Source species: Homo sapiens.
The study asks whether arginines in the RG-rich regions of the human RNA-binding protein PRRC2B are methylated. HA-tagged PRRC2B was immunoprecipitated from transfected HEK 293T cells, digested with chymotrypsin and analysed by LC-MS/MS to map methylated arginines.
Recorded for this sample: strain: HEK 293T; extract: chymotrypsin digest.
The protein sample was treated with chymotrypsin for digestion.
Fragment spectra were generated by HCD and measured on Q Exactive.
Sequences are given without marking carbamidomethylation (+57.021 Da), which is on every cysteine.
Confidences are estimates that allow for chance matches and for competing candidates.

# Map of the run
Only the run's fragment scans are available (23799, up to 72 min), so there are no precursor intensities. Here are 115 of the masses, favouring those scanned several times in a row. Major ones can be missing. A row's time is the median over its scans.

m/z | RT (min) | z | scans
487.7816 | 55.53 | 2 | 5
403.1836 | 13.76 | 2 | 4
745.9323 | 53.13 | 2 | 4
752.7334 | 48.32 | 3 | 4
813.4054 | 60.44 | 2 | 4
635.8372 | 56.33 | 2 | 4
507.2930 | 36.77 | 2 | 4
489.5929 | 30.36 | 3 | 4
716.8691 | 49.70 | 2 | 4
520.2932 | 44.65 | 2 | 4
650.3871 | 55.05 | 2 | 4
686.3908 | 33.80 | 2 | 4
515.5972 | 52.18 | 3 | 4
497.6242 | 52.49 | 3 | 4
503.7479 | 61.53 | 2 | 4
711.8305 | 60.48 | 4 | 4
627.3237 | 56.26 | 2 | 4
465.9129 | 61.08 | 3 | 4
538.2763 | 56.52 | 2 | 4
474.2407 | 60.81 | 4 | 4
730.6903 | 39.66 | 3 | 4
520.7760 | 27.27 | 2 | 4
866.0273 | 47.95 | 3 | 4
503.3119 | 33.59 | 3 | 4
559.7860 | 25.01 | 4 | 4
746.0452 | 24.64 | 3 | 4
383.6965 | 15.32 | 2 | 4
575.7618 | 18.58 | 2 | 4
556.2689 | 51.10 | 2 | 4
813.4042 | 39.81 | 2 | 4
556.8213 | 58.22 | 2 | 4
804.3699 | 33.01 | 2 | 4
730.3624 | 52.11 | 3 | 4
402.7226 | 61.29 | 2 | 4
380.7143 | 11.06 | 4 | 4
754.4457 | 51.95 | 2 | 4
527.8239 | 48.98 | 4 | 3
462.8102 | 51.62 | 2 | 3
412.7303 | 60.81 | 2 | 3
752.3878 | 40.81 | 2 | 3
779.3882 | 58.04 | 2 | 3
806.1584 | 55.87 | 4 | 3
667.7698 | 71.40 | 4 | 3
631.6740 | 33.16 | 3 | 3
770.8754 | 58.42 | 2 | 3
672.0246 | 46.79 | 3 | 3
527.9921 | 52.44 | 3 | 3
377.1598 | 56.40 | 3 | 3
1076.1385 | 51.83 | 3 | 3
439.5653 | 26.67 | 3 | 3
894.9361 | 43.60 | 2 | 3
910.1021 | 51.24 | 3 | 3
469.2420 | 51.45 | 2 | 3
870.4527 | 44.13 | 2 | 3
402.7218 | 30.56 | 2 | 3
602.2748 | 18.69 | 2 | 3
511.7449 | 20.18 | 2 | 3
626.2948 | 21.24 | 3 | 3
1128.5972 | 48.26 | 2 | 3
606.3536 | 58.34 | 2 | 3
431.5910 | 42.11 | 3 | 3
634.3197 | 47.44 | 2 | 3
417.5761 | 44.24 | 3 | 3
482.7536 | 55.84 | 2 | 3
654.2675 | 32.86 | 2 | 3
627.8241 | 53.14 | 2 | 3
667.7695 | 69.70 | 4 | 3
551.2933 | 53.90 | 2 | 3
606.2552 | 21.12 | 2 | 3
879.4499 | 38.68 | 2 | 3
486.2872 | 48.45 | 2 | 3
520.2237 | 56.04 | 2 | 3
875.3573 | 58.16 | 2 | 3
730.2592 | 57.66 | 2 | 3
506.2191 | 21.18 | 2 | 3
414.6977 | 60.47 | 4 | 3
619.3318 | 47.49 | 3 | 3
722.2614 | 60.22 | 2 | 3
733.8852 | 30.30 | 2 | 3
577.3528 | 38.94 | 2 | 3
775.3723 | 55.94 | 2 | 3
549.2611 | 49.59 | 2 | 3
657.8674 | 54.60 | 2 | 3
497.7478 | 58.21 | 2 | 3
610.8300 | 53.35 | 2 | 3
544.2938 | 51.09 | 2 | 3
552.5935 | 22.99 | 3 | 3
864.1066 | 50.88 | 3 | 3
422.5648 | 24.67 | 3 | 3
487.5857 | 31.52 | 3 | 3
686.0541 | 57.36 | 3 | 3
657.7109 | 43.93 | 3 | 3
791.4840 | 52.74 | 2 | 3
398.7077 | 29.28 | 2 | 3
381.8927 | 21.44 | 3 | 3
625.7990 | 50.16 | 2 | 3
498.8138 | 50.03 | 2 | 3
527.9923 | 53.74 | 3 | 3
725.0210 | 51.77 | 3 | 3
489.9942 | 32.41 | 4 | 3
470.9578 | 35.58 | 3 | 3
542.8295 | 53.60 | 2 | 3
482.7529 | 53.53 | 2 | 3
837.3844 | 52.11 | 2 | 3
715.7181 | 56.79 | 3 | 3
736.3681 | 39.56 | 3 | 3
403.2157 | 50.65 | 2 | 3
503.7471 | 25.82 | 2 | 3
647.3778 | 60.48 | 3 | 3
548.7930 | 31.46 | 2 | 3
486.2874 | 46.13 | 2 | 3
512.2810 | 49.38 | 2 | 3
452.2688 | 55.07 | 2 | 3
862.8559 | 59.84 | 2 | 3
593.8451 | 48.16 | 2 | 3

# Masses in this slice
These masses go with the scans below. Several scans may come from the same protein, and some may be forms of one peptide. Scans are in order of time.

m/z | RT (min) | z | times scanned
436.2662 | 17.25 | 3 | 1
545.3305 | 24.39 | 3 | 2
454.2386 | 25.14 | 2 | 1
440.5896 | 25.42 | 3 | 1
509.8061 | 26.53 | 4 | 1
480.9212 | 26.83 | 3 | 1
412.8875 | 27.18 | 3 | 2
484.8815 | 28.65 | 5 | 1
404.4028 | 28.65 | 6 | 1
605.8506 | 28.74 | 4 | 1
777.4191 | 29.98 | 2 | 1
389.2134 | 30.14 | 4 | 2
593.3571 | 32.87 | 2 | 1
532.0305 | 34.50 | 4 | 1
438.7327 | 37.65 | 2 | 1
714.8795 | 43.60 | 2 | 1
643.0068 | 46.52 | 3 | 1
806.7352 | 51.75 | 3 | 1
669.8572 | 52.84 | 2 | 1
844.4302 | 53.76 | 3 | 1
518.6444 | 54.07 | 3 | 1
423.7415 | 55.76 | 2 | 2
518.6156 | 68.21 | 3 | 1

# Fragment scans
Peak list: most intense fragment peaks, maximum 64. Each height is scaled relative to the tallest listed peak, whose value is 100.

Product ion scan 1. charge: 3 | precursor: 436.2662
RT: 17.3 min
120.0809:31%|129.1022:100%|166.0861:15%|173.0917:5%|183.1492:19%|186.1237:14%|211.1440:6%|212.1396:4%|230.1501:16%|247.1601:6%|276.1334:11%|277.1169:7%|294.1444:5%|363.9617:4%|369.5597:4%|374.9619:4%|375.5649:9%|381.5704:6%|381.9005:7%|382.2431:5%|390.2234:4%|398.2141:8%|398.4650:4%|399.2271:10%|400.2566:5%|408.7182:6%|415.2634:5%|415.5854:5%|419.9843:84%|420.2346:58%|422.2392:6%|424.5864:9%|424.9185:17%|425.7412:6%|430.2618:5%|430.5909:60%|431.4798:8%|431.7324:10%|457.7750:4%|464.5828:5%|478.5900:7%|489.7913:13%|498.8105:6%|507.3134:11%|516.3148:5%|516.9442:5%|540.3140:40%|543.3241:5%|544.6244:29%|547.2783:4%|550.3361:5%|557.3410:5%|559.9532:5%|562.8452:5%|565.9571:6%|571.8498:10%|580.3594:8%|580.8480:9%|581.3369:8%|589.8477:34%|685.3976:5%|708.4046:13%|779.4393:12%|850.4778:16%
Annotation: 120.08 [immonium F], 166.09 [y1], 211.14 [b2-NH3], 276.13 [y2-H2O], 277.12 [y2-NH3], 294.14 [y2], 390.22 [y7++], 400.26 [internal VTKA], 415.26 [internal GTKK], 422.24 [y3], 425.74 [y8++], 430.26 [parent-H2O+++], 430.59 [parent-NH3+++], 489.79 [y9++], 498.81 [b10-NH3++], 540.31 [y10++], 550.34 [y4], 562.85 [b11-NH3++], 580.85 [y11-H2O++], 581.34 [y11-NH3++], 589.85 [y11++], 708.40 [y6], 779.44 [y7], 850.48 [y8]
Sequences that fit: {"KVTKAAGTKKQF": "99%"}

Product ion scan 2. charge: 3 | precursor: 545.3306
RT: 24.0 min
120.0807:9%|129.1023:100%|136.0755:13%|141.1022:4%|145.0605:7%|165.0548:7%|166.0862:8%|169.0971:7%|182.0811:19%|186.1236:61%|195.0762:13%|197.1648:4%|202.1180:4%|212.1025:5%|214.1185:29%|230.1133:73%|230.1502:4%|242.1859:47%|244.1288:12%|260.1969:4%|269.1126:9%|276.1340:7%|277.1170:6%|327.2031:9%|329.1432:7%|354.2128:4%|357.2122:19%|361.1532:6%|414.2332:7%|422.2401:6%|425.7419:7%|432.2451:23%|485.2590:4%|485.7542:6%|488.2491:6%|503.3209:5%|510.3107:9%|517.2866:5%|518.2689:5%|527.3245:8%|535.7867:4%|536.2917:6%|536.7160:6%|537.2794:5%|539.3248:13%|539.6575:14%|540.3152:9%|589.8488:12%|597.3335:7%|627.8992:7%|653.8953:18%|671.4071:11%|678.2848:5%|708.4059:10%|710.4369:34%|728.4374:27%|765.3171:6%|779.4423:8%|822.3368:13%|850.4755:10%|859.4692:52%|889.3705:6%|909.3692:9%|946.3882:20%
Annotation: 120.08 [immonium F], 166.09 [y1], 186.12 [a2], 212.10 [internal AGT-H2O], 214.12 [b2], 230.11 [internal AGT], 276.13 [y2-H2O], 277.12 [y2-NH3], 327.20 [b3], 422.24 [y3], 425.74 [y8++], 539.32 [parent-NH3+++], 539.66 [parent-NH3+++ isotope], 540.32 [y10++], 589.85 [y11++], 653.90 [y12++], 708.41 [y6], 710.44 [y13++], 779.44 [y7], 850.48 [y8]
Sequences that fit: {"NVLKVTKAAGTKKQF selected as M+1": "99%"}

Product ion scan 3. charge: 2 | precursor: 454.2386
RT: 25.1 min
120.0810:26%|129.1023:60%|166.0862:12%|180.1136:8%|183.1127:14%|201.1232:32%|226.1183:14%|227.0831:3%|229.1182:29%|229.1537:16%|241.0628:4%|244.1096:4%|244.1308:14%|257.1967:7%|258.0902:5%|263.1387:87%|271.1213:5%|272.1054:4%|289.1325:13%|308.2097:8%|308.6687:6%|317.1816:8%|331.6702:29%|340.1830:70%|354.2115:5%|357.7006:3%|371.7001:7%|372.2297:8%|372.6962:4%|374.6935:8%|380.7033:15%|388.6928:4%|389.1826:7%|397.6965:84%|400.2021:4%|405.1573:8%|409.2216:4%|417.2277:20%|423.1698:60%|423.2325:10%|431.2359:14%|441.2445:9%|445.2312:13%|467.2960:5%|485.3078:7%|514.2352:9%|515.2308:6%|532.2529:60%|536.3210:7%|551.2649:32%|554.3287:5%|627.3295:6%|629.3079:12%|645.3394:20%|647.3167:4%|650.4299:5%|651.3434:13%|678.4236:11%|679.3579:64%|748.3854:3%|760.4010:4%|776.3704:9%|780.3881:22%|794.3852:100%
Annotation: 120.08 [immonium F], 166.09 [y1], 201.12 [a2], 229.12 [b2], 244.13 [internal DK], 257.20 [internal KK], 258.09 [internal CP], 263.14 [y2], 289.13 [internal KC], 331.67 [y5-NH3++], 340.18 [y5++], 371.70 [b6++], 388.69 [y6-H2O++], 389.18 [y6-NH3++], 397.70 [y6++], 405.16 [y3-H2O], 417.23 [internal KKC], 423.17 [y3], 445.23 [parent-H2O++], 467.30 [b4-H2O], 485.31 [b4], 532.25 [internal DKKC], 551.26 [y4], 627.33 [b5-H2O], 645.34 [b5], 679.36 [y5], 776.37 [y6-H2O], 794.39 [y6]
Sequences that fit: {"IDKKCPF": "98%"}

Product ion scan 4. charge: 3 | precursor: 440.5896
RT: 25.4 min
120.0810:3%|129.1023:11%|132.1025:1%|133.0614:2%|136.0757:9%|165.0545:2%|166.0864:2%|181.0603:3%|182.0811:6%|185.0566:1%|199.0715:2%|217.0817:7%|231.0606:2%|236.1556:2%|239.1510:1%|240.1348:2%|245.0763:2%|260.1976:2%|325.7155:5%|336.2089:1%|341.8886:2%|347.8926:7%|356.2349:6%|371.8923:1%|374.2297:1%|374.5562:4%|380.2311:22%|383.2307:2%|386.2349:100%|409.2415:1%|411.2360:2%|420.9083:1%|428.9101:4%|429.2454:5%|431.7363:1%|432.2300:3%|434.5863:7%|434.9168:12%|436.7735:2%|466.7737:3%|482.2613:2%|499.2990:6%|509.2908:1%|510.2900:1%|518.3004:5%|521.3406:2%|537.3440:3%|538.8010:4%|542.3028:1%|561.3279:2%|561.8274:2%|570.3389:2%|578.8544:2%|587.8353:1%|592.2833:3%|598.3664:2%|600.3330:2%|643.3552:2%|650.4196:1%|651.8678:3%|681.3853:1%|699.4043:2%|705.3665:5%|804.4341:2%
Annotation: 136.08 [immonium Y], 182.08 [y1], 411.24 [y6++], 434.59 [parent-H2O+++], 434.92 [parent-NH3+++], 499.30 [b4], 509.29 [y8-H2O++], 518.30 [y8++], 561.33 [b9-NH3++], 561.83 [b9-NH3++ isotope], 587.84 [y9-NH3++], 592.28 [y4-NH3], 598.37 [b5], 705.37 [y5-NH3], 804.43 [y6-NH3]
Sequences that fit: {"QRTIVIRRDY": "95%"}

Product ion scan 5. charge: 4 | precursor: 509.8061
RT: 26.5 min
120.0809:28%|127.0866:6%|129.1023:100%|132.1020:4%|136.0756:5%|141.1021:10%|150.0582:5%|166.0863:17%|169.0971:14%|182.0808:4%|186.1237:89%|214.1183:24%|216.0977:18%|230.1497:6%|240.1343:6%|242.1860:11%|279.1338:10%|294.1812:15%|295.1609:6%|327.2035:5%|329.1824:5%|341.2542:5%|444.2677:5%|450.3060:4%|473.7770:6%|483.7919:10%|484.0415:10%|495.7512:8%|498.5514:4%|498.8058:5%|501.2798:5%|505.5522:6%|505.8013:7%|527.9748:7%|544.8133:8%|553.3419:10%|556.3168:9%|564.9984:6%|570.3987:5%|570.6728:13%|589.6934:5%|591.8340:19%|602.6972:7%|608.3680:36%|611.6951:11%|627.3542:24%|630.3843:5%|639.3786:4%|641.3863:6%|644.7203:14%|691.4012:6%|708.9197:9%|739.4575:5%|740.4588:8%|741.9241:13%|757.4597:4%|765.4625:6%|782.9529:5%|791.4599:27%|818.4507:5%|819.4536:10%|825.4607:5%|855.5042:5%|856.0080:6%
Annotation: 120.08 [immonium F], 166.09 [y1], 186.12 [a2], 214.12 [b2], 230.15 [internal TK], 242.19 [internal LK], 294.18 [y2], 327.20 [b3], 341.25 [internal VLK], 505.55 [parent-NH3++++], 505.80 [parent-NH3++++ isotope], 527.97 [y14+++], 556.32 [y9++], 570.67 [y15+++], 591.83 [y10++], 608.37 [y16+++], 627.35 [y11++], 641.39 [y17+++], 691.40 [y12++], 741.92 [y13++], 782.95 [y14-NH3++], 791.46 [y14++], 825.46 [y6], 855.50 [y15++], 856.01 [y15++ isotope]
Sequences that fit: {"NVLKVTKAAGTKKQFQKF": "99%"}

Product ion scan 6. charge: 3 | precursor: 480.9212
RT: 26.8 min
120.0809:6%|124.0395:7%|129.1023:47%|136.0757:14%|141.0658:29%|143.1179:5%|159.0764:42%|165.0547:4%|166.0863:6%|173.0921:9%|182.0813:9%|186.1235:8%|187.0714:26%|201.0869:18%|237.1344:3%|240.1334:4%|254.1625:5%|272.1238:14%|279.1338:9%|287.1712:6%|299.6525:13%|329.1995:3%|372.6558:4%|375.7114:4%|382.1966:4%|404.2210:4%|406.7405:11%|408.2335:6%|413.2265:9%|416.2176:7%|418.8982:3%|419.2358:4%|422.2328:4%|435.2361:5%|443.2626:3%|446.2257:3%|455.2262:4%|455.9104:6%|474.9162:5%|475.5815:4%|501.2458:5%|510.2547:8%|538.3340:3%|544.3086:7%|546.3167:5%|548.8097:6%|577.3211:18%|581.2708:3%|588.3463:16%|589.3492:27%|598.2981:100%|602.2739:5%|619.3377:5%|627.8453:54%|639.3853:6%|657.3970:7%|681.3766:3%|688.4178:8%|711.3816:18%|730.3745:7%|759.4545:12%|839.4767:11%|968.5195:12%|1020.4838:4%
Annotation: 136.08 [immonium Y], 159.08 [a2], 182.08 [y1], 186.12 [internal GK], 187.07 [b2], 254.16 [internal PR], 287.17 [internal TGK], 299.65 [y4++], 413.23 [b8-H2O++], 418.90 [y10+++], 419.24 [y10+++ isotope], 422.23 [b8++], 443.26 [internal GKEK], 455.23 [b5-H2O], 474.92 [parent-H2O+++], 501.25 [y3], 548.81 [b10++], 577.32 [y9++], 581.27 [y4-NH3], 598.30 [y4], 602.27 [b6], 619.34 [y10-NH3++], 627.85 [y10++], 711.38 [y5], 730.37 [b7], 839.48 [y6], 968.52 [y7]
Sequences that fit: {"GETGKEKLPRYY": "99%"}

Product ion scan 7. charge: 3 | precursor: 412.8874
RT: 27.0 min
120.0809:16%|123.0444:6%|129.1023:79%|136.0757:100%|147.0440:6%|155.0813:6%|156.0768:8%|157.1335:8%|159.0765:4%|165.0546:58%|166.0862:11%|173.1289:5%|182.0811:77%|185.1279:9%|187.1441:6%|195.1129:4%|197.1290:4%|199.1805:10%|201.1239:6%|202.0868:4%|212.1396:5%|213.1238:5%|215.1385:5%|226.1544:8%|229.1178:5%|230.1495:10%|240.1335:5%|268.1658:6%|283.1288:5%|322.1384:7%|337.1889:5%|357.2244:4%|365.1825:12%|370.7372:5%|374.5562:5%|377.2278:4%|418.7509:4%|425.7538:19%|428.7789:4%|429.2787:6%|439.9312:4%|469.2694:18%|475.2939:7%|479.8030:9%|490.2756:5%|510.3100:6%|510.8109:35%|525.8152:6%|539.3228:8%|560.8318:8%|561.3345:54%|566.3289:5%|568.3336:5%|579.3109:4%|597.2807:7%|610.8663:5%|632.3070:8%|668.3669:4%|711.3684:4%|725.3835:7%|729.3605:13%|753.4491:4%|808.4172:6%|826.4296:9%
Annotation: 136.08 [immonium Y], 182.08 [y1], 212.14 [b2-H2O], 213.12 [b2-NH3], 230.15 [b2], 283.13 [y2], 322.14 [y3-H2O], 539.32 [internal PKEAI], 566.33 [b5-H2O]
Sequences that fit: {"KTPKEAIEGTY": "90%"}

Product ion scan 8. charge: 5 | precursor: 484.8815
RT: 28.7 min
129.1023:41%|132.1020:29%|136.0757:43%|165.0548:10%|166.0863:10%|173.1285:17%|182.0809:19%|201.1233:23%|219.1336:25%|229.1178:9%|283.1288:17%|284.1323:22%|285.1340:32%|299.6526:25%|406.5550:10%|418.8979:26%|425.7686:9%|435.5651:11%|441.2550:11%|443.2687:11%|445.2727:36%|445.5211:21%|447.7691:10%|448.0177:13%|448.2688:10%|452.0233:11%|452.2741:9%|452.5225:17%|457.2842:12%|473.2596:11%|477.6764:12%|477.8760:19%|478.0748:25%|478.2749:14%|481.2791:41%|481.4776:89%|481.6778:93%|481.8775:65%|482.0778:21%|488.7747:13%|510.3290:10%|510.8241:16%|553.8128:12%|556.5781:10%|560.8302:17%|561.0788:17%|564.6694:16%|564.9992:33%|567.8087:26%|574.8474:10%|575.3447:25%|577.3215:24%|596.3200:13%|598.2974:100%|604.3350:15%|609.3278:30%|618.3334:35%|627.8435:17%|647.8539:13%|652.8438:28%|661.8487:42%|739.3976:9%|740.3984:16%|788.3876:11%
Relative to scan 6, the neutral mass is about 979.63 Da heavier. Recurring here: scan 6's y1, y4, y4++, y9++, y10++ and y10+++.
Annotation: 136.08 [immonium Y], 182.08 [y1], 299.65 [y4++], 418.90 [y10+++], 425.77 [b7-NH3++], 481.28 [parent-H2O^5], 481.48 [parent-NH3^5], 481.68 [parent-NH3^5 isotope], 481.88 [parent-NH3^5 2nd isotope], 482.08 [parent-NH3^5 3rd isotope], 510.33 [b9-H2O++], 510.82 [b9-NH3++], 574.85 [b10-H2O++], 575.34 [b10-NH3++], 577.32 [y9++], 598.30 [y4], 627.84 [y10++]
Sequences that fit: {"QNKKRVLLGETGKEKLPRYY": "60%"}

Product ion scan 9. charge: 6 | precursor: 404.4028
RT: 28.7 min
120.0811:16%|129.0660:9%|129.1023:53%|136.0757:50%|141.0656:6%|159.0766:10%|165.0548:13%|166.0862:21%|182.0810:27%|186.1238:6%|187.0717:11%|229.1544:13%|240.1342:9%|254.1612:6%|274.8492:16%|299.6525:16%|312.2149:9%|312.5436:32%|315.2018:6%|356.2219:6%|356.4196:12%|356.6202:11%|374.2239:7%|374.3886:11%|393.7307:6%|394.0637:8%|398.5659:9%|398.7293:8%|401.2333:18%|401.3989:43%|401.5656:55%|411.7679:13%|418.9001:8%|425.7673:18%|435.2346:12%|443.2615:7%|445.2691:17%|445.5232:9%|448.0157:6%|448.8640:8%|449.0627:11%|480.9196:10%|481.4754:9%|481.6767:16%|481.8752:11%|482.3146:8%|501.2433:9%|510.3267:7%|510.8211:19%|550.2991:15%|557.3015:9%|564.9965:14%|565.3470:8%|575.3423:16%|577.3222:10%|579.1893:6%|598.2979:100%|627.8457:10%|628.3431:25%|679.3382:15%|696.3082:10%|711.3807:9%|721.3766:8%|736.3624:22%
Annotation: 136.08 [immonium Y], 182.08 [y1], 299.65 [y4++], 401.23 [parent-H2O^6], 401.40 [parent-NH3^6], 401.57 [parent-NH3^6 isotope], 418.90 [y10+++], 425.77 [b7-NH3++], 443.26 [internal GKEK], 480.92 [y12+++], 501.24 [y3], 510.33 [b9-H2O++], 510.82 [b9-NH3++], 575.34 [b10-NH3++], 577.32 [y9++], 598.30 [y4], 627.85 [y10++], 628.34 [y10++ isotope], 711.38 [y5]
Sequences that fit: {"QNKKRVLLGETGKEKLPRYY selected as M+1": "90%"}

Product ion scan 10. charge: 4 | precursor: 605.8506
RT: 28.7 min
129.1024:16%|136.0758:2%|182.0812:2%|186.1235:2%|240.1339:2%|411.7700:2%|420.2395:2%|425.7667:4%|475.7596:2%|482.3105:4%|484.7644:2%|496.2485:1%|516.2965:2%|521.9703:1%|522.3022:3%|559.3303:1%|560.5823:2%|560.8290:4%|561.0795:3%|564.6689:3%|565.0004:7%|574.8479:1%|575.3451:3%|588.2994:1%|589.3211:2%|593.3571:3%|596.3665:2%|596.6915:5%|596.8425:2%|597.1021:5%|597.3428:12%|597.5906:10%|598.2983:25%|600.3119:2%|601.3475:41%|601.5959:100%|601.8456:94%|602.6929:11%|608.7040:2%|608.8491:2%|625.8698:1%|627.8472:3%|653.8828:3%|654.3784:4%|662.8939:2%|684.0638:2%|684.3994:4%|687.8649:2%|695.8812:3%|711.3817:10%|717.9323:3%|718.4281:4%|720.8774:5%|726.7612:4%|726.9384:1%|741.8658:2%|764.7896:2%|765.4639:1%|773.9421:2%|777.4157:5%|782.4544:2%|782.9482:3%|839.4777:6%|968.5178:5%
Compared with scan 6, the neutral mass is about 979.63 Da heavier. Shared peaks include scan 6's y1, y4, y5, y6, y7 and y10++.
Annotation: 136.08 [immonium Y], 182.08 [y1], 186.12 [internal GK], 420.24 [y6++], 425.77 [b7-NH3++], 475.76 [y7-H2O++], 482.31 [b8-NH3++], 484.76 [y7++], 574.85 [b10-H2O++], 575.35 [b10-NH3++], 598.30 [y4], 601.35 [parent-H2O++++], 601.60 [parent-NH3++++], 601.85 [parent-NH3++++ isotope], 625.87 [b11-NH3++], 627.85 [y10++], 653.88 [b12-H2O++], 654.38 [b12-NH3++], 662.89 [b12++], 684.06 [y17+++], 684.40 [y17+++ isotope], 711.38 [y5], 717.93 [b13-H2O++], 718.43 [b13-NH3++], 720.88 [y12++], 726.76 [y18+++], 726.94 [b13++], 777.42 [y13++], 782.45 [b14-H2O++], 782.95 [b14-NH3++], 839.48 [y6], 968.52 [y7]
Sequences that fit: {"QNKKRVLLGETGKEKLPRYY": "99%"}

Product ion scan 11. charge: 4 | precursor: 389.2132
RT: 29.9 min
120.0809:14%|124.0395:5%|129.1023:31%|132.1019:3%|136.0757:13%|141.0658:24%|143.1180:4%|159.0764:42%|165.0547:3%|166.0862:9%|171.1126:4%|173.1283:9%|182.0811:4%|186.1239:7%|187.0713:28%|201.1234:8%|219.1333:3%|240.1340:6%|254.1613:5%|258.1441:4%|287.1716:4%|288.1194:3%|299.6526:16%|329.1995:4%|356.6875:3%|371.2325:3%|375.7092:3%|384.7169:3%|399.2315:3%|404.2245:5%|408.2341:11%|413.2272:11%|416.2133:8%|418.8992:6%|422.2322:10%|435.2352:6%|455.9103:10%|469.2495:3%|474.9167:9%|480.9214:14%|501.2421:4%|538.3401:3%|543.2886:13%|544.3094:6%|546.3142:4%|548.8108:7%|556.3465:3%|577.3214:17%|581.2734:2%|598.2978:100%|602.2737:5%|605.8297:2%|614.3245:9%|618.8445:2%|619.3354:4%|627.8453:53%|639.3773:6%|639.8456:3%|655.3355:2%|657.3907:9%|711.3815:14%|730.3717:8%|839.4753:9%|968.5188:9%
Against scan 6, this peptide measures about 113.08 Da heavier. Shared peaks include scan 6's y4, y4++, y5, y6, y7, y9++, y10++ and y10+++.
Annotation: 136.08 [immonium Y], 141.07 [internal TG-H2O], 143.12 [a2], 159.08 [internal TG], 171.11 [b2], 182.08 [y1], 186.12 [internal GK], 187.07 [internal GE], 240.13 [internal KE-H2O], 254.16 [internal PR], 258.14 [internal KE], 287.17 [internal TGK], 288.12 [internal GET], 299.65 [y4++], 413.23 [b8-H2O++], 416.21 [internal ETGK], 418.90 [y10+++], 422.23 [b8++], 480.92 [y12+++], 501.24 [y3], 548.81 [y8++], 577.32 [y9++], 581.27 [y4-NH3], 598.30 [y4], 618.84 [y10-H2O++], 619.34 [y10-NH3++], 627.85 [y10++], 711.38 [y5], 839.48 [y6], 968.52 [y7]
Sequences that fit: {"LGETGKEKLPRYY": "99%"}

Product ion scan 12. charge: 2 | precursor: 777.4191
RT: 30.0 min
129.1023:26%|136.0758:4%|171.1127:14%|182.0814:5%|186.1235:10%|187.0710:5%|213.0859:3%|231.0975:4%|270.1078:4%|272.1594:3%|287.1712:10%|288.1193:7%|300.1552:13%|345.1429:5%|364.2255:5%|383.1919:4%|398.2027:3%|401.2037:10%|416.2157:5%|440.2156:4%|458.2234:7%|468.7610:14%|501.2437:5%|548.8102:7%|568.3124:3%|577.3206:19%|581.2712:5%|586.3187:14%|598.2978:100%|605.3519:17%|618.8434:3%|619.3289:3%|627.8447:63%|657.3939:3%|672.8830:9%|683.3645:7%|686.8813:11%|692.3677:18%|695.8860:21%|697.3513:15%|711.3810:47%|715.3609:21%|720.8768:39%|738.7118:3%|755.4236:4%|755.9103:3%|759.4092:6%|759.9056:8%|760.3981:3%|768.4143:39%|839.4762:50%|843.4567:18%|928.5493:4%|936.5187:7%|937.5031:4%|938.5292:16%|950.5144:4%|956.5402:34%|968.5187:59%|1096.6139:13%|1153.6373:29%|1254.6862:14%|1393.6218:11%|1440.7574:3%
The same neutral mass as scan 11, in a different charge state and at about the same time. Recurring here: scan 11's y3, y4, y5, y6, y7, y8++, y9++ and y10++.
Annotation: 136.08 [immonium Y], 171.11 [b2], 182.08 [y1], 186.12 [internal GK], 187.07 [internal GE], 213.09 [internal ET-H2O], 231.10 [internal ET], 270.11 [internal GET-H2O], 272.16 [a3], 287.17 [internal TGK], 288.12 [internal GET], 300.16 [b3], 345.14 [y2], 383.19 [b4-H2O], 401.20 [b4], 416.22 [internal ETGK], 440.22 [b5-H2O], 458.22 [b5], 501.24 [y3], 548.81 [y8++], 568.31 [b6-H2O], 577.32 [y9++], 581.27 [y4-NH3], 586.32 [b6], 598.30 [y4], 605.35 [b11++], 618.84 [y10-H2O++], 619.33 [y10-NH3++], 627.84 [y10++], 683.36 [y11-H2O++], 686.88 [b12++], 692.37 [y11++], 697.35 [b7-H2O], 711.38 [y5], 715.36 [b7], 720.88 [y12++], 768.41 [parent-H2O++], 839.48 [y6], 843.46 [b8], 928.55 [a9], 938.53 [b9-H2O], 950.51 [y7-H2O], 956.54 [b9], 968.52 [y7], 1096.61 [y8], 1153.64 [y9], 1254.69 [y10], 1440.76 [y12]
Sequences that fit: {"LGETGKEKLPRYY": "99%"}

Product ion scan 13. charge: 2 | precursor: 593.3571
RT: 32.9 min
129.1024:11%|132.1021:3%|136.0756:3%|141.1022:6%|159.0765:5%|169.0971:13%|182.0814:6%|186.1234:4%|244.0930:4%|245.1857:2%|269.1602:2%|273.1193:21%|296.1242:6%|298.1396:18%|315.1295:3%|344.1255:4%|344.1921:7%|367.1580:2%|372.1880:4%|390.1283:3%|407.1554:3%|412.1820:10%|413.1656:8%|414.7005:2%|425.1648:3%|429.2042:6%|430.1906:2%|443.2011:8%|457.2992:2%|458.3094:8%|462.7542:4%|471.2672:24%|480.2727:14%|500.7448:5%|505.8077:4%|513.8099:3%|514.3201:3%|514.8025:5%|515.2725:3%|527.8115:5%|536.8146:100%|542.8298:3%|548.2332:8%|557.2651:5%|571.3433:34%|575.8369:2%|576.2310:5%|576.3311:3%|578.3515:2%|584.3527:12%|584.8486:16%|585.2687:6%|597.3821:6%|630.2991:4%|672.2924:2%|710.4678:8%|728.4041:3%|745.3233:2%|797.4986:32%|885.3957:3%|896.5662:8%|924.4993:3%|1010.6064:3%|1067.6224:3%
Annotation: 132.10 [y1], 159.08 [b2], 245.19 [y2], 273.12 [b3], 344.19 [a4], 372.19 [b4], 457.30 [y8++], 458.31 [y4], 462.75 [b9-NH3++], 471.27 [b9++], 505.81 [y9-NH3++], 514.32 [y9++], 527.81 [b10++], 542.83 [y10++], 584.35 [parent-H2O++], 584.85 [parent-NH3++], 597.38 [y5-NH3], 710.47 [y6-NH3], 728.40 [b7], 797.50 [y7-NH3], 896.57 [y8-NH3], 924.50 [b9-NH3], 1010.61 [y9-NH3], 1067.62 [y10-NH3]
Sequences that fit: {"TGNVSIRGRIL": "99%"}

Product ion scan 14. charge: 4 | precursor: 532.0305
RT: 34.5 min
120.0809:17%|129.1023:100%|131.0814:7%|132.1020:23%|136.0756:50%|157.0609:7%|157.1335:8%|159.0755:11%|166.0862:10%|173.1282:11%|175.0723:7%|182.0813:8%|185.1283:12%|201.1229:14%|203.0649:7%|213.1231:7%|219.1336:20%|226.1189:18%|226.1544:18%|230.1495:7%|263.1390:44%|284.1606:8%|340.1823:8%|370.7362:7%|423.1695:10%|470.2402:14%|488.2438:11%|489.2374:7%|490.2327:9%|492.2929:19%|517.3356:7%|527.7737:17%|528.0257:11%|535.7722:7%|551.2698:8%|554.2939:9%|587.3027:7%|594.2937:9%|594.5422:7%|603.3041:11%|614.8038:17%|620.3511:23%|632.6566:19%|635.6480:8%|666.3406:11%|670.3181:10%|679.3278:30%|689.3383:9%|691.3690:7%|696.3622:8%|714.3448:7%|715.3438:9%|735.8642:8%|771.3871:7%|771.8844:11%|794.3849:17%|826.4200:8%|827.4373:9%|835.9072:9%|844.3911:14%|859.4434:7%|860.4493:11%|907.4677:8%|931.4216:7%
Against scan 3, this peptide measures about 1217.63 Da heavier. Shared peaks include that scan's y1, y2, y3, y4, y5++ and y6.
Annotation: 120.08 [immonium F], 131.08 [internal GT-CO], 136.08 [immonium Y], 157.13 [internal AI-CO], 159.08 [internal GT], 166.09 [y1], 185.13 [internal AI], 213.12 [b2-NH3], 219.13 [b6+++], 226.15 [internal PK], 230.15 [b2], 263.14 [y2], 284.16 [b5-NH3++], 340.18 [y5++], 423.17 [y3], 527.77 [parent-NH3++++], 528.03 [parent-NH3++++ isotope], 535.77 [y8++], 551.27 [y4], 614.80 [y10++], 632.66 [y16+++], 666.34 [y17+++], 670.32 [y11-H2O++], 679.33 [y11++], 735.86 [y12++], 771.39 [y13++], 771.88 [y13++ isotope], 794.38 [y6], 835.91 [y14++], 907.47 [y7]
Sequences that fit: {"KTPKEAIEGTYIDKKCPF": "99%"}

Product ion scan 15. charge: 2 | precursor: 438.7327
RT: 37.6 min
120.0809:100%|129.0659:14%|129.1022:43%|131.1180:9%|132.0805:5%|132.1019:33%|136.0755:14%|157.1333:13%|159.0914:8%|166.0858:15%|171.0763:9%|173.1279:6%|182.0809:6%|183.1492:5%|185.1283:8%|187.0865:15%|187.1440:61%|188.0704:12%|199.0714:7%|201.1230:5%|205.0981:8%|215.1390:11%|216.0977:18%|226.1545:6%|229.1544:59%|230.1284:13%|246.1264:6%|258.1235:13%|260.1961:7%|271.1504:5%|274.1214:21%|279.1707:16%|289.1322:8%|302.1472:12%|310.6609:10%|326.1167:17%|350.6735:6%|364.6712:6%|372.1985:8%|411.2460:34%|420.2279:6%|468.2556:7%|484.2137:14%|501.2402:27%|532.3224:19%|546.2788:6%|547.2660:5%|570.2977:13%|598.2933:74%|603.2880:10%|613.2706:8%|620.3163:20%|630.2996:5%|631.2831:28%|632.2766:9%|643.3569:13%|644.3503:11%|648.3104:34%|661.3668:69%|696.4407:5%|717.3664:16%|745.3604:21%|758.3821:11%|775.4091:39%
Annotation: 120.08 [immonium F], 132.10 [y1], 199.07 [b2-NH3], 216.10 [b2], 229.15 [y2], 364.67 [b6-NH3++], 484.21 [b4-NH3], 501.24 [b4], 532.32 [y4], 547.27 [internal NERF], 620.32 [a5], 630.30 [b5-H2O], 631.28 [b5-NH3], 643.36 [y5-H2O], 648.31 [b5], 661.37 [y5], 717.37 [a6], 745.36 [b6], 758.38 [y6-NH3], 775.41 [y6]
Sequences that fit: {"TNERFPL": "99%"}

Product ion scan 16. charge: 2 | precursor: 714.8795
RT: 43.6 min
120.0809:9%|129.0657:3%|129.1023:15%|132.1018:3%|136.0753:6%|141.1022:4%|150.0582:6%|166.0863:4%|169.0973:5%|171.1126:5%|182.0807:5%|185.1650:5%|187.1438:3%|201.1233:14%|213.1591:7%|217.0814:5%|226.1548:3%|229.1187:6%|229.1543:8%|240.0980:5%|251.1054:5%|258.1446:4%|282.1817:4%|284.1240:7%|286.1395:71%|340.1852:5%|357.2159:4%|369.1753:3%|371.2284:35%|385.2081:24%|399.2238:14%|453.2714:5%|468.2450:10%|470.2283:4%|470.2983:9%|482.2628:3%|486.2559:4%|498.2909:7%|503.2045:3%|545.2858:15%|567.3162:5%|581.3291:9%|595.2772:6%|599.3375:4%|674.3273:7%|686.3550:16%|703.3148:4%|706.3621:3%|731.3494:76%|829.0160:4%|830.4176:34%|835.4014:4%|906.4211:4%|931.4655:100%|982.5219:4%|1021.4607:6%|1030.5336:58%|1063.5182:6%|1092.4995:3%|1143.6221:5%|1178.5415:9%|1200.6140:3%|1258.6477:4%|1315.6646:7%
Annotation: 132.10 [y1], 171.11 [b2], 185.17 [internal IV-CO], 201.12 [internal VT], 213.16 [internal IV], 229.12 [internal DI], 229.15 [y2], 258.14 [a3], 286.14 [b3], 357.22 [internal VTVG], 371.23 [a4], 385.21 [internal GDIV], 399.22 [b4], 470.30 [a5], 498.29 [b5], 503.20 [internal GECR], 545.29 [y4], 581.33 [b6-H2O], 599.34 [b6], 674.33 [y5], 706.36 [parent-NH3++], 731.35 [y6], 830.42 [y7], 931.47 [y8], 1030.53 [y9], 1143.62 [y10], 1258.65 [y11], 1315.66 [y12]
Sequences that fit: {"IGDIVTVGECRPL": "99%"}

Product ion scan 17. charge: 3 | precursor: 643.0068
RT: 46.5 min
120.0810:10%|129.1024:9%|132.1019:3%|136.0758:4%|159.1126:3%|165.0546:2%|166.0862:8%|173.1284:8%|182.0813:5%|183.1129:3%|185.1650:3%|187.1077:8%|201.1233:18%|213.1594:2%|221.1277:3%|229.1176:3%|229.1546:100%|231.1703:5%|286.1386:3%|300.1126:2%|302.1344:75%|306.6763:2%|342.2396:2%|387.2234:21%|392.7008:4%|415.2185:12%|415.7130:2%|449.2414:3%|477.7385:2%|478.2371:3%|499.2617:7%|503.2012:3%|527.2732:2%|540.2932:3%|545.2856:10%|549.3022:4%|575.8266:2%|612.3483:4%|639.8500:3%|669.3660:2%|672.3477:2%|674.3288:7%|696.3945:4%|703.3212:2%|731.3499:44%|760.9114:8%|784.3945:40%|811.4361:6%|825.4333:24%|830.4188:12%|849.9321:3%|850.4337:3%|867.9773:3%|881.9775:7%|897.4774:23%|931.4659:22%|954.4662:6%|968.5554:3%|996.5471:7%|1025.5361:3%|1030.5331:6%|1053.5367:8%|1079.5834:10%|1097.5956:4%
Compared with scan 16, this peptide measures about 498.25 Da heavier. Shared peaks include that scan's y1, y2, y4, y5, y6, y7, y8 and y9. Moved by the same mass: that scan's b2 to 669.37 (b6 here), b3 to 784.39 (b7 here), b4 to 897.48 (b8 here), b5 to 996.55 (b9 here), b6 to 1097.60 (b10 here).
Annotation: 132.10 [y1], 173.13 [internal VT-CO], 183.11 [internal VT-H2O], 185.17 [internal IV-CO], 201.12 [internal VT], 213.16 [internal IV], 229.12 [internal DI], 229.15 [y2], 286.14 [internal IGD], 306.68 [b5++], 392.70 [b7++], 415.71 [y7++], 449.24 [b8++], 499.26 [b4], 503.20 [internal GECR], 527.27 [y4-H2O], 540.29 [b10-H2O++], 545.29 [y4], 549.30 [b10++], 612.35 [b5], 669.37 [b6], 674.33 [y5], 731.35 [y6], 784.39 [b7], 830.42 [y7], 849.93 [b15++], 850.43 [b15++ isotope], 897.48 [b8], 931.47 [y8], 968.56 [a9], 996.55 [b9], 1030.53 [y9], 1079.58 [b10-H2O], 1097.60 [b10]
Sequences that fit: {"RDVQIGDIVTVGECRPL": "99%"}

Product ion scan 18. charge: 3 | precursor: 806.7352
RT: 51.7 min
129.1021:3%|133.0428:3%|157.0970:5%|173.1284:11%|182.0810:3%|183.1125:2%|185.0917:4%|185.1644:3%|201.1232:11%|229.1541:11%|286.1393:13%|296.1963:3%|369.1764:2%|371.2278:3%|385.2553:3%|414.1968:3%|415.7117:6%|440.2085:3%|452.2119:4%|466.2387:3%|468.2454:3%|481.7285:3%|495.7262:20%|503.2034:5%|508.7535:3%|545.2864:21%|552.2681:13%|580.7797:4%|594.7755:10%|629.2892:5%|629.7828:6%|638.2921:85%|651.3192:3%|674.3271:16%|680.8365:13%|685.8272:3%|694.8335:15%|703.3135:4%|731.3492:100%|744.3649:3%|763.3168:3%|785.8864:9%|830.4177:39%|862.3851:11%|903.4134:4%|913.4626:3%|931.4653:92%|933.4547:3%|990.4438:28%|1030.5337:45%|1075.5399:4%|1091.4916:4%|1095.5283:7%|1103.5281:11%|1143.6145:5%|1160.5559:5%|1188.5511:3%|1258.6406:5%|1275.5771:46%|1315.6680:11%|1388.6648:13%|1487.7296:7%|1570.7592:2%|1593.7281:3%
Relative to scan 17, this peptide measures about 491.19 Da heavier. The peaks in common include scan 17's y2, y4, y5, y6, y7, y7++, y8 and y9. Shifted by that mass, divided by the ion's charge: that scan's b4 to 990.44 (b8 here), b5 to 1103.53 (b9 here), b5++ to 552.27 (b9++ here), b6 to 1160.56 (b10 here), b7 to 1275.58 (b11 here).
Annotation: 133.04 [immonium C(cam)], 157.10 [a2], 173.13 [internal VT-CO], 183.11 [internal VT-H2O], 185.09 [b2], 201.12 [internal VT], 229.15 [y2], 286.14 [internal IGD], 385.26 [y3], 414.20 [internal QIGD], 415.71 [y7++], 466.24 [y8++], 495.73 [b8++], 503.20 [internal GECR], 545.29 [y4], 552.27 [b9++], 580.78 [b10++], 629.29 [b11-H2O++], 629.78 [b11-NH3++], 638.29 [b11++], 674.33 [y5], 685.83 [b12-H2O++], 694.83 [b12++], 731.35 [y6], 744.36 [b13++], 763.32 [b6], 785.89 [b14-H2O++], 830.42 [y7], 862.39 [b7], 913.46 [y8-H2O], 931.47 [y8], 990.44 [b8], 1030.53 [y9], 1075.54 [a9], 1095.53 [b19++], 1103.53 [b9], 1143.61 [y10], 1160.56 [b10], 1258.64 [y11], 1275.58 [b11], 1315.67 [y12], 1388.66 [b12], 1487.73 [b13], 1570.76 [b14-H2O]
Sequences that fit: {"SPCFRDVQIGDIVTVGECRPL": "99%"}

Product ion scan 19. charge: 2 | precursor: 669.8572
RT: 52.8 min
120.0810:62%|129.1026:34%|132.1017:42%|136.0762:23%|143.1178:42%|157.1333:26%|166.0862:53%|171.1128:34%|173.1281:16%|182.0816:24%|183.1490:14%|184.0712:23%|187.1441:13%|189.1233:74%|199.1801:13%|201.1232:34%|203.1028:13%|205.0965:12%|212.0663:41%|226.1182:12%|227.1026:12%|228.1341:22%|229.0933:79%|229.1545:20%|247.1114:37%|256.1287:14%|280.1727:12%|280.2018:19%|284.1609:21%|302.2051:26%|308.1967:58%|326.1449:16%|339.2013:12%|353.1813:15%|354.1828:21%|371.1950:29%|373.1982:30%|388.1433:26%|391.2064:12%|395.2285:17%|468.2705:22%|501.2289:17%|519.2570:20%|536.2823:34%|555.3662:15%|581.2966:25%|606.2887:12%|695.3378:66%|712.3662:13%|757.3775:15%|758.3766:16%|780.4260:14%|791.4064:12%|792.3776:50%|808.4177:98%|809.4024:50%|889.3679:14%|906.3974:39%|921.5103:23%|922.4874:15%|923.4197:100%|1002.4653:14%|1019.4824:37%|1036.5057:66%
Annotation: 132.10 [y1], 171.11 [y2-H2O], 189.12 [y2], 212.07 [b2-NH3], 229.09 [b2], 302.21 [y3], 308.20 [internal PPI], 326.14 [b3], 388.14 [internal SGEN], 395.23 [internal PPIS], 519.26 [b5-NH3], 536.28 [b5], 581.30 [internal PPISGE], 606.29 [b6-NH3], 906.40 [b9-NH3], 923.42 [b9], 1019.48 [b10-NH3], 1036.51 [b10]
Sequences that fit: {"NNPPISGENLIGL selected as M+1": "99%"}

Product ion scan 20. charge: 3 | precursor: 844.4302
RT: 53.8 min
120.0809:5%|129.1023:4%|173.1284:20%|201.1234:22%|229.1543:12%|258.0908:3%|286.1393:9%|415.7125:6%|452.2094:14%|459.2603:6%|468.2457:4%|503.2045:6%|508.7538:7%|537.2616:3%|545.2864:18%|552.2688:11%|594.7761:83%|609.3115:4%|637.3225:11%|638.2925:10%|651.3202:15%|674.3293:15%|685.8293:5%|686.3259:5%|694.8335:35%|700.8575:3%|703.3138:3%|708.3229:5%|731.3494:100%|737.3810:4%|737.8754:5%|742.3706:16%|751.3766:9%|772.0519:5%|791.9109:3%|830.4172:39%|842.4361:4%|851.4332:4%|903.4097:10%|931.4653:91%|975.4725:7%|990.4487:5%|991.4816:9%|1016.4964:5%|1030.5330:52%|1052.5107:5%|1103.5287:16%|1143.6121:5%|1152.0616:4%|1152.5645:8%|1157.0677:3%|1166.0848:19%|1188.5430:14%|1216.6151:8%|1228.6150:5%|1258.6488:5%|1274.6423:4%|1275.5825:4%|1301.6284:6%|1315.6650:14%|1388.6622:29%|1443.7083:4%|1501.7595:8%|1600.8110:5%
Against scan 18, this peptide measures about 113.09 Da heavier. Shared peaks include that scan's y6, y7, y7++, y8, y9, y10, y11 and y12. Shifted by that mass, divided by the ion's charge: that scan's b7 to 975.47 (b8 here), b8 to 1103.53 (b9 here), b8++ to 552.27 (b9++ here), b9 to 1216.62 (b10 here), b10++ to 637.32 (b11++ here).
Annotation: 120.08 [immonium F], 173.13 [a2], 201.12 [b2], 229.15 [y2], 258.09 [internal PC], 286.14 [internal IGD], 415.71 [y7++], 503.20 [internal GECR], 545.29 [y4], 552.27 [b9++], 637.32 [b11++], 674.33 [y5], 685.83 [b12-H2O++], 686.33 [b12-NH3++], 694.83 [b12++], 731.35 [y6], 742.37 [b13-H2O++], 751.38 [b13++], 791.91 [b14-H2O++], 830.42 [y7], 842.44 [b15-H2O++], 851.43 [b15++], 931.47 [y8], 975.47 [b8], 1030.53 [y9], 1103.53 [b9], 1143.61 [y10], 1152.06 [b20++], 1152.56 [b20++ isotope], 1157.07 [y20-H2O++], 1166.08 [y20++], 1216.62 [b10], 1258.65 [y11], 1315.67 [y12], 1388.66 [b12], 1600.81 [b14]
Sequences that fit: {"LSPCFRDVQIGDIVTVGECRPL": "99%"}

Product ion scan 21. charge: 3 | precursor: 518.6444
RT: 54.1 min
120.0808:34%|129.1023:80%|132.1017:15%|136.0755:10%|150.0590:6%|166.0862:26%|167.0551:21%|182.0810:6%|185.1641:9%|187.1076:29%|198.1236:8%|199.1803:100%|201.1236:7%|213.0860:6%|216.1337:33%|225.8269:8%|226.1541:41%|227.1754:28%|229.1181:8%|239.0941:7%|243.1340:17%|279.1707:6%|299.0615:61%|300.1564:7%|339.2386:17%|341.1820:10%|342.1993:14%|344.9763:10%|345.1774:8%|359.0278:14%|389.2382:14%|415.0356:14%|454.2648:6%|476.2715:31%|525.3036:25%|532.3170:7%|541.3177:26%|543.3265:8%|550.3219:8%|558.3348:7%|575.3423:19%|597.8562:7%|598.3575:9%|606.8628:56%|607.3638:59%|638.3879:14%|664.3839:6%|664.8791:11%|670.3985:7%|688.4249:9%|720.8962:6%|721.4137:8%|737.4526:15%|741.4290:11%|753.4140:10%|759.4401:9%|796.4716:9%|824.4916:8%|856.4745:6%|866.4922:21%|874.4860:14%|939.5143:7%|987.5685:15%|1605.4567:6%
Annotation: 132.10 [y1], 199.18 [a2], 227.18 [b2], 243.13 [y2-H2O], 279.17 [y5-H2O++], 300.16 [internal IAD], 339.24 [internal PKI], 341.18 [internal DPK], 342.20 [b3], 345.18 [internal SKE], 389.24 [y3], 454.26 [internal LDPK], 476.27 [y4], 525.30 [internal PKIAD], 550.32 [b5-NH3], 558.33 [y10++], 575.34 [y5], 597.86 [y11-H2O++], 598.36 [y11-NH3++], 606.86 [y11++], 607.36 [y11++ isotope], 638.39 [b12-H2O++], 664.38 [y12++], 688.42 [y6], 856.47 [y8-H2O], 866.49 [b8], 874.49 [y8], 987.57 [y9]
Sequences that fit: {"LLDPKIADLVSKEL": "99%"}

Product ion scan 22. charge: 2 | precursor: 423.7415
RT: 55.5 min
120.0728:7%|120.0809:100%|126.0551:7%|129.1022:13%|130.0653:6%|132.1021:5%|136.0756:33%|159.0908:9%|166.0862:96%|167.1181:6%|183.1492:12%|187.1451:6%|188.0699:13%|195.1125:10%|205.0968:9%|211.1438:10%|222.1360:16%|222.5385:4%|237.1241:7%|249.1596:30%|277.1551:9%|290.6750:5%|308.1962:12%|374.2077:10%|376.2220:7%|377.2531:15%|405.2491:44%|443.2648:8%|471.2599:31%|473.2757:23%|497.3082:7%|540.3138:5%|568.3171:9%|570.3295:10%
Annotation: 120.08 [immonium F], 136.08 [immonium Y], 166.09 [y1], 167.12 [internal PP-CO], 183.15 [internal IP-CO], 195.11 [internal PP], 211.14 [internal IP], 249.16 [a2], 277.16 [b2], 308.20 [internal IPP], 374.21 [b3], 376.22 [y3], 405.25 [internal IPPP], 443.26 [a4], 471.26 [b4], 473.28 [y4], 568.32 [b5], 570.33 [y5]
Sequences that fit: {"YIPPPIF": "80%"}

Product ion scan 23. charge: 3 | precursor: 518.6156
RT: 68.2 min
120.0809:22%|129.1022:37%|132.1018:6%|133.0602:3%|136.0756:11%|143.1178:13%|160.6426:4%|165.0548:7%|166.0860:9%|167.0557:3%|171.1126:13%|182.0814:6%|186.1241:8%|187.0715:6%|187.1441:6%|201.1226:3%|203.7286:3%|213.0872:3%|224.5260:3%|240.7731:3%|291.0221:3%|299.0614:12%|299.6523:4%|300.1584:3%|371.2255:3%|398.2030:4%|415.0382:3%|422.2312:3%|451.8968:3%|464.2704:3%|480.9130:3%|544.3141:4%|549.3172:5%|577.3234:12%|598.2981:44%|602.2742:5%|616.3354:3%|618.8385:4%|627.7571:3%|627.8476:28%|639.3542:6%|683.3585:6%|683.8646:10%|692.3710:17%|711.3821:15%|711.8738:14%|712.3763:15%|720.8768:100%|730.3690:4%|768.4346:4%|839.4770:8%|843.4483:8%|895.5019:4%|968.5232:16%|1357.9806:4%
Same neutral mass as scan 11, at another charge, but 38 min later. Recurring here: that scan's y1, y4, y4++, y5, y6, y7, y9++ and y10++.
Annotation: 136.08 [immonium Y], 143.12 [a2], 171.11 [b2], 182.08 [y1], 186.12 [internal GK], 187.07 [internal GE], 299.65 [y4++], 300.16 [b3], 422.23 [b8++], 577.32 [y9++], 598.30 [y4], 618.84 [y10-H2O++], 627.85 [y10++], 683.36 [y11-H2O++], 683.86 [y11-H2O++ isotope], 692.37 [y11++], 711.38 [y5], 711.87 [y12-H2O++], 712.38 [y12-H2O++ isotope], 720.88 [y12++], 839.48 [y6], 843.45 [b8], 968.52 [y7]
Sequences that fit: {"LGETGKEKLPRYY": "99%"}

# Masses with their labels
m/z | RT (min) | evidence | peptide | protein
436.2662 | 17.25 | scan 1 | KVTKAAGTKKQF | RPS11
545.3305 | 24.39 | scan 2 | NVLKVTKAAGTKKQF selected as M+1 | RPS11
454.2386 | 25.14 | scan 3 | IDKKCPF | RPS11
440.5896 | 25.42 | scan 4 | QRTIVIRRDY | RPS11
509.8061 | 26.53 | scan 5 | NVLKVTKAAGTKKQFQKF | RPS11
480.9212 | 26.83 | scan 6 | GETGKEKLPRYY | RPS11
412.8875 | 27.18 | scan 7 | KTPKEAIEGTY | RPS11
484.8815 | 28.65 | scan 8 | QNKKRVLLGETGKEKLPRYY (uncertain) | RPS11, if the peptide is right
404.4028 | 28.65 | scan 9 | QNKKRVLLGETGKEKLPRYY selected as M+1 | RPS11
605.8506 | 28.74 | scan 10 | QNKKRVLLGETGKEKLPRYY | RPS11
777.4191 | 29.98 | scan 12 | LGETGKEKLPRYY | RPS11
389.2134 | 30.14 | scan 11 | LGETGKEKLPRYY | RPS11
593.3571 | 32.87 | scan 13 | TGNVSIRGRIL | RPS11
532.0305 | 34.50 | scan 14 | KTPKEAIEGTYIDKKCPF | RPS11
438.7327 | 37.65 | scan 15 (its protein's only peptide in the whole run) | TNERFPL | BUD23 (rests on one peptide)
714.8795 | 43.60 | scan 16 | IGDIVTVGECRPL | RPS11
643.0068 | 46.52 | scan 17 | RDVQIGDIVTVGECRPL | RPS11
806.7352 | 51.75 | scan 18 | SPCFRDVQIGDIVTVGECRPL | RPS11
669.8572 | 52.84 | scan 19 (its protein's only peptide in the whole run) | NNPPISGENLIGL selected as M+1 | GTF3C5 (rests on one peptide)
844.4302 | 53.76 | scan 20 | LSPCFRDVQIGDIVTVGECRPL | RPS11
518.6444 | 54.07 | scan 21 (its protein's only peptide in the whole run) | LLDPKIADLVSKEL | ERCC2 (rests on one peptide)
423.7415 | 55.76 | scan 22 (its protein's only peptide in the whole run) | YIPPPIF (uncertain) | GTF3C5, if the peptide is right (rests on one peptide)
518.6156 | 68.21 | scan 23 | LGETGKEKLPRYY | RPS11

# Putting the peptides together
- Scans 1, 2, 3, 4, 5, 6, 7, 9, 10, 11, 12, 13, 14, 16, 17, 18, 20 and 23: 15 peptides of Small ribosomal subunit protein uS17 (RPS11, P62280). These scans cover residues 18-37, 45-73, 83-92, 113-134 and 141-158 of its 158 residues. Scan 8 may belong here too.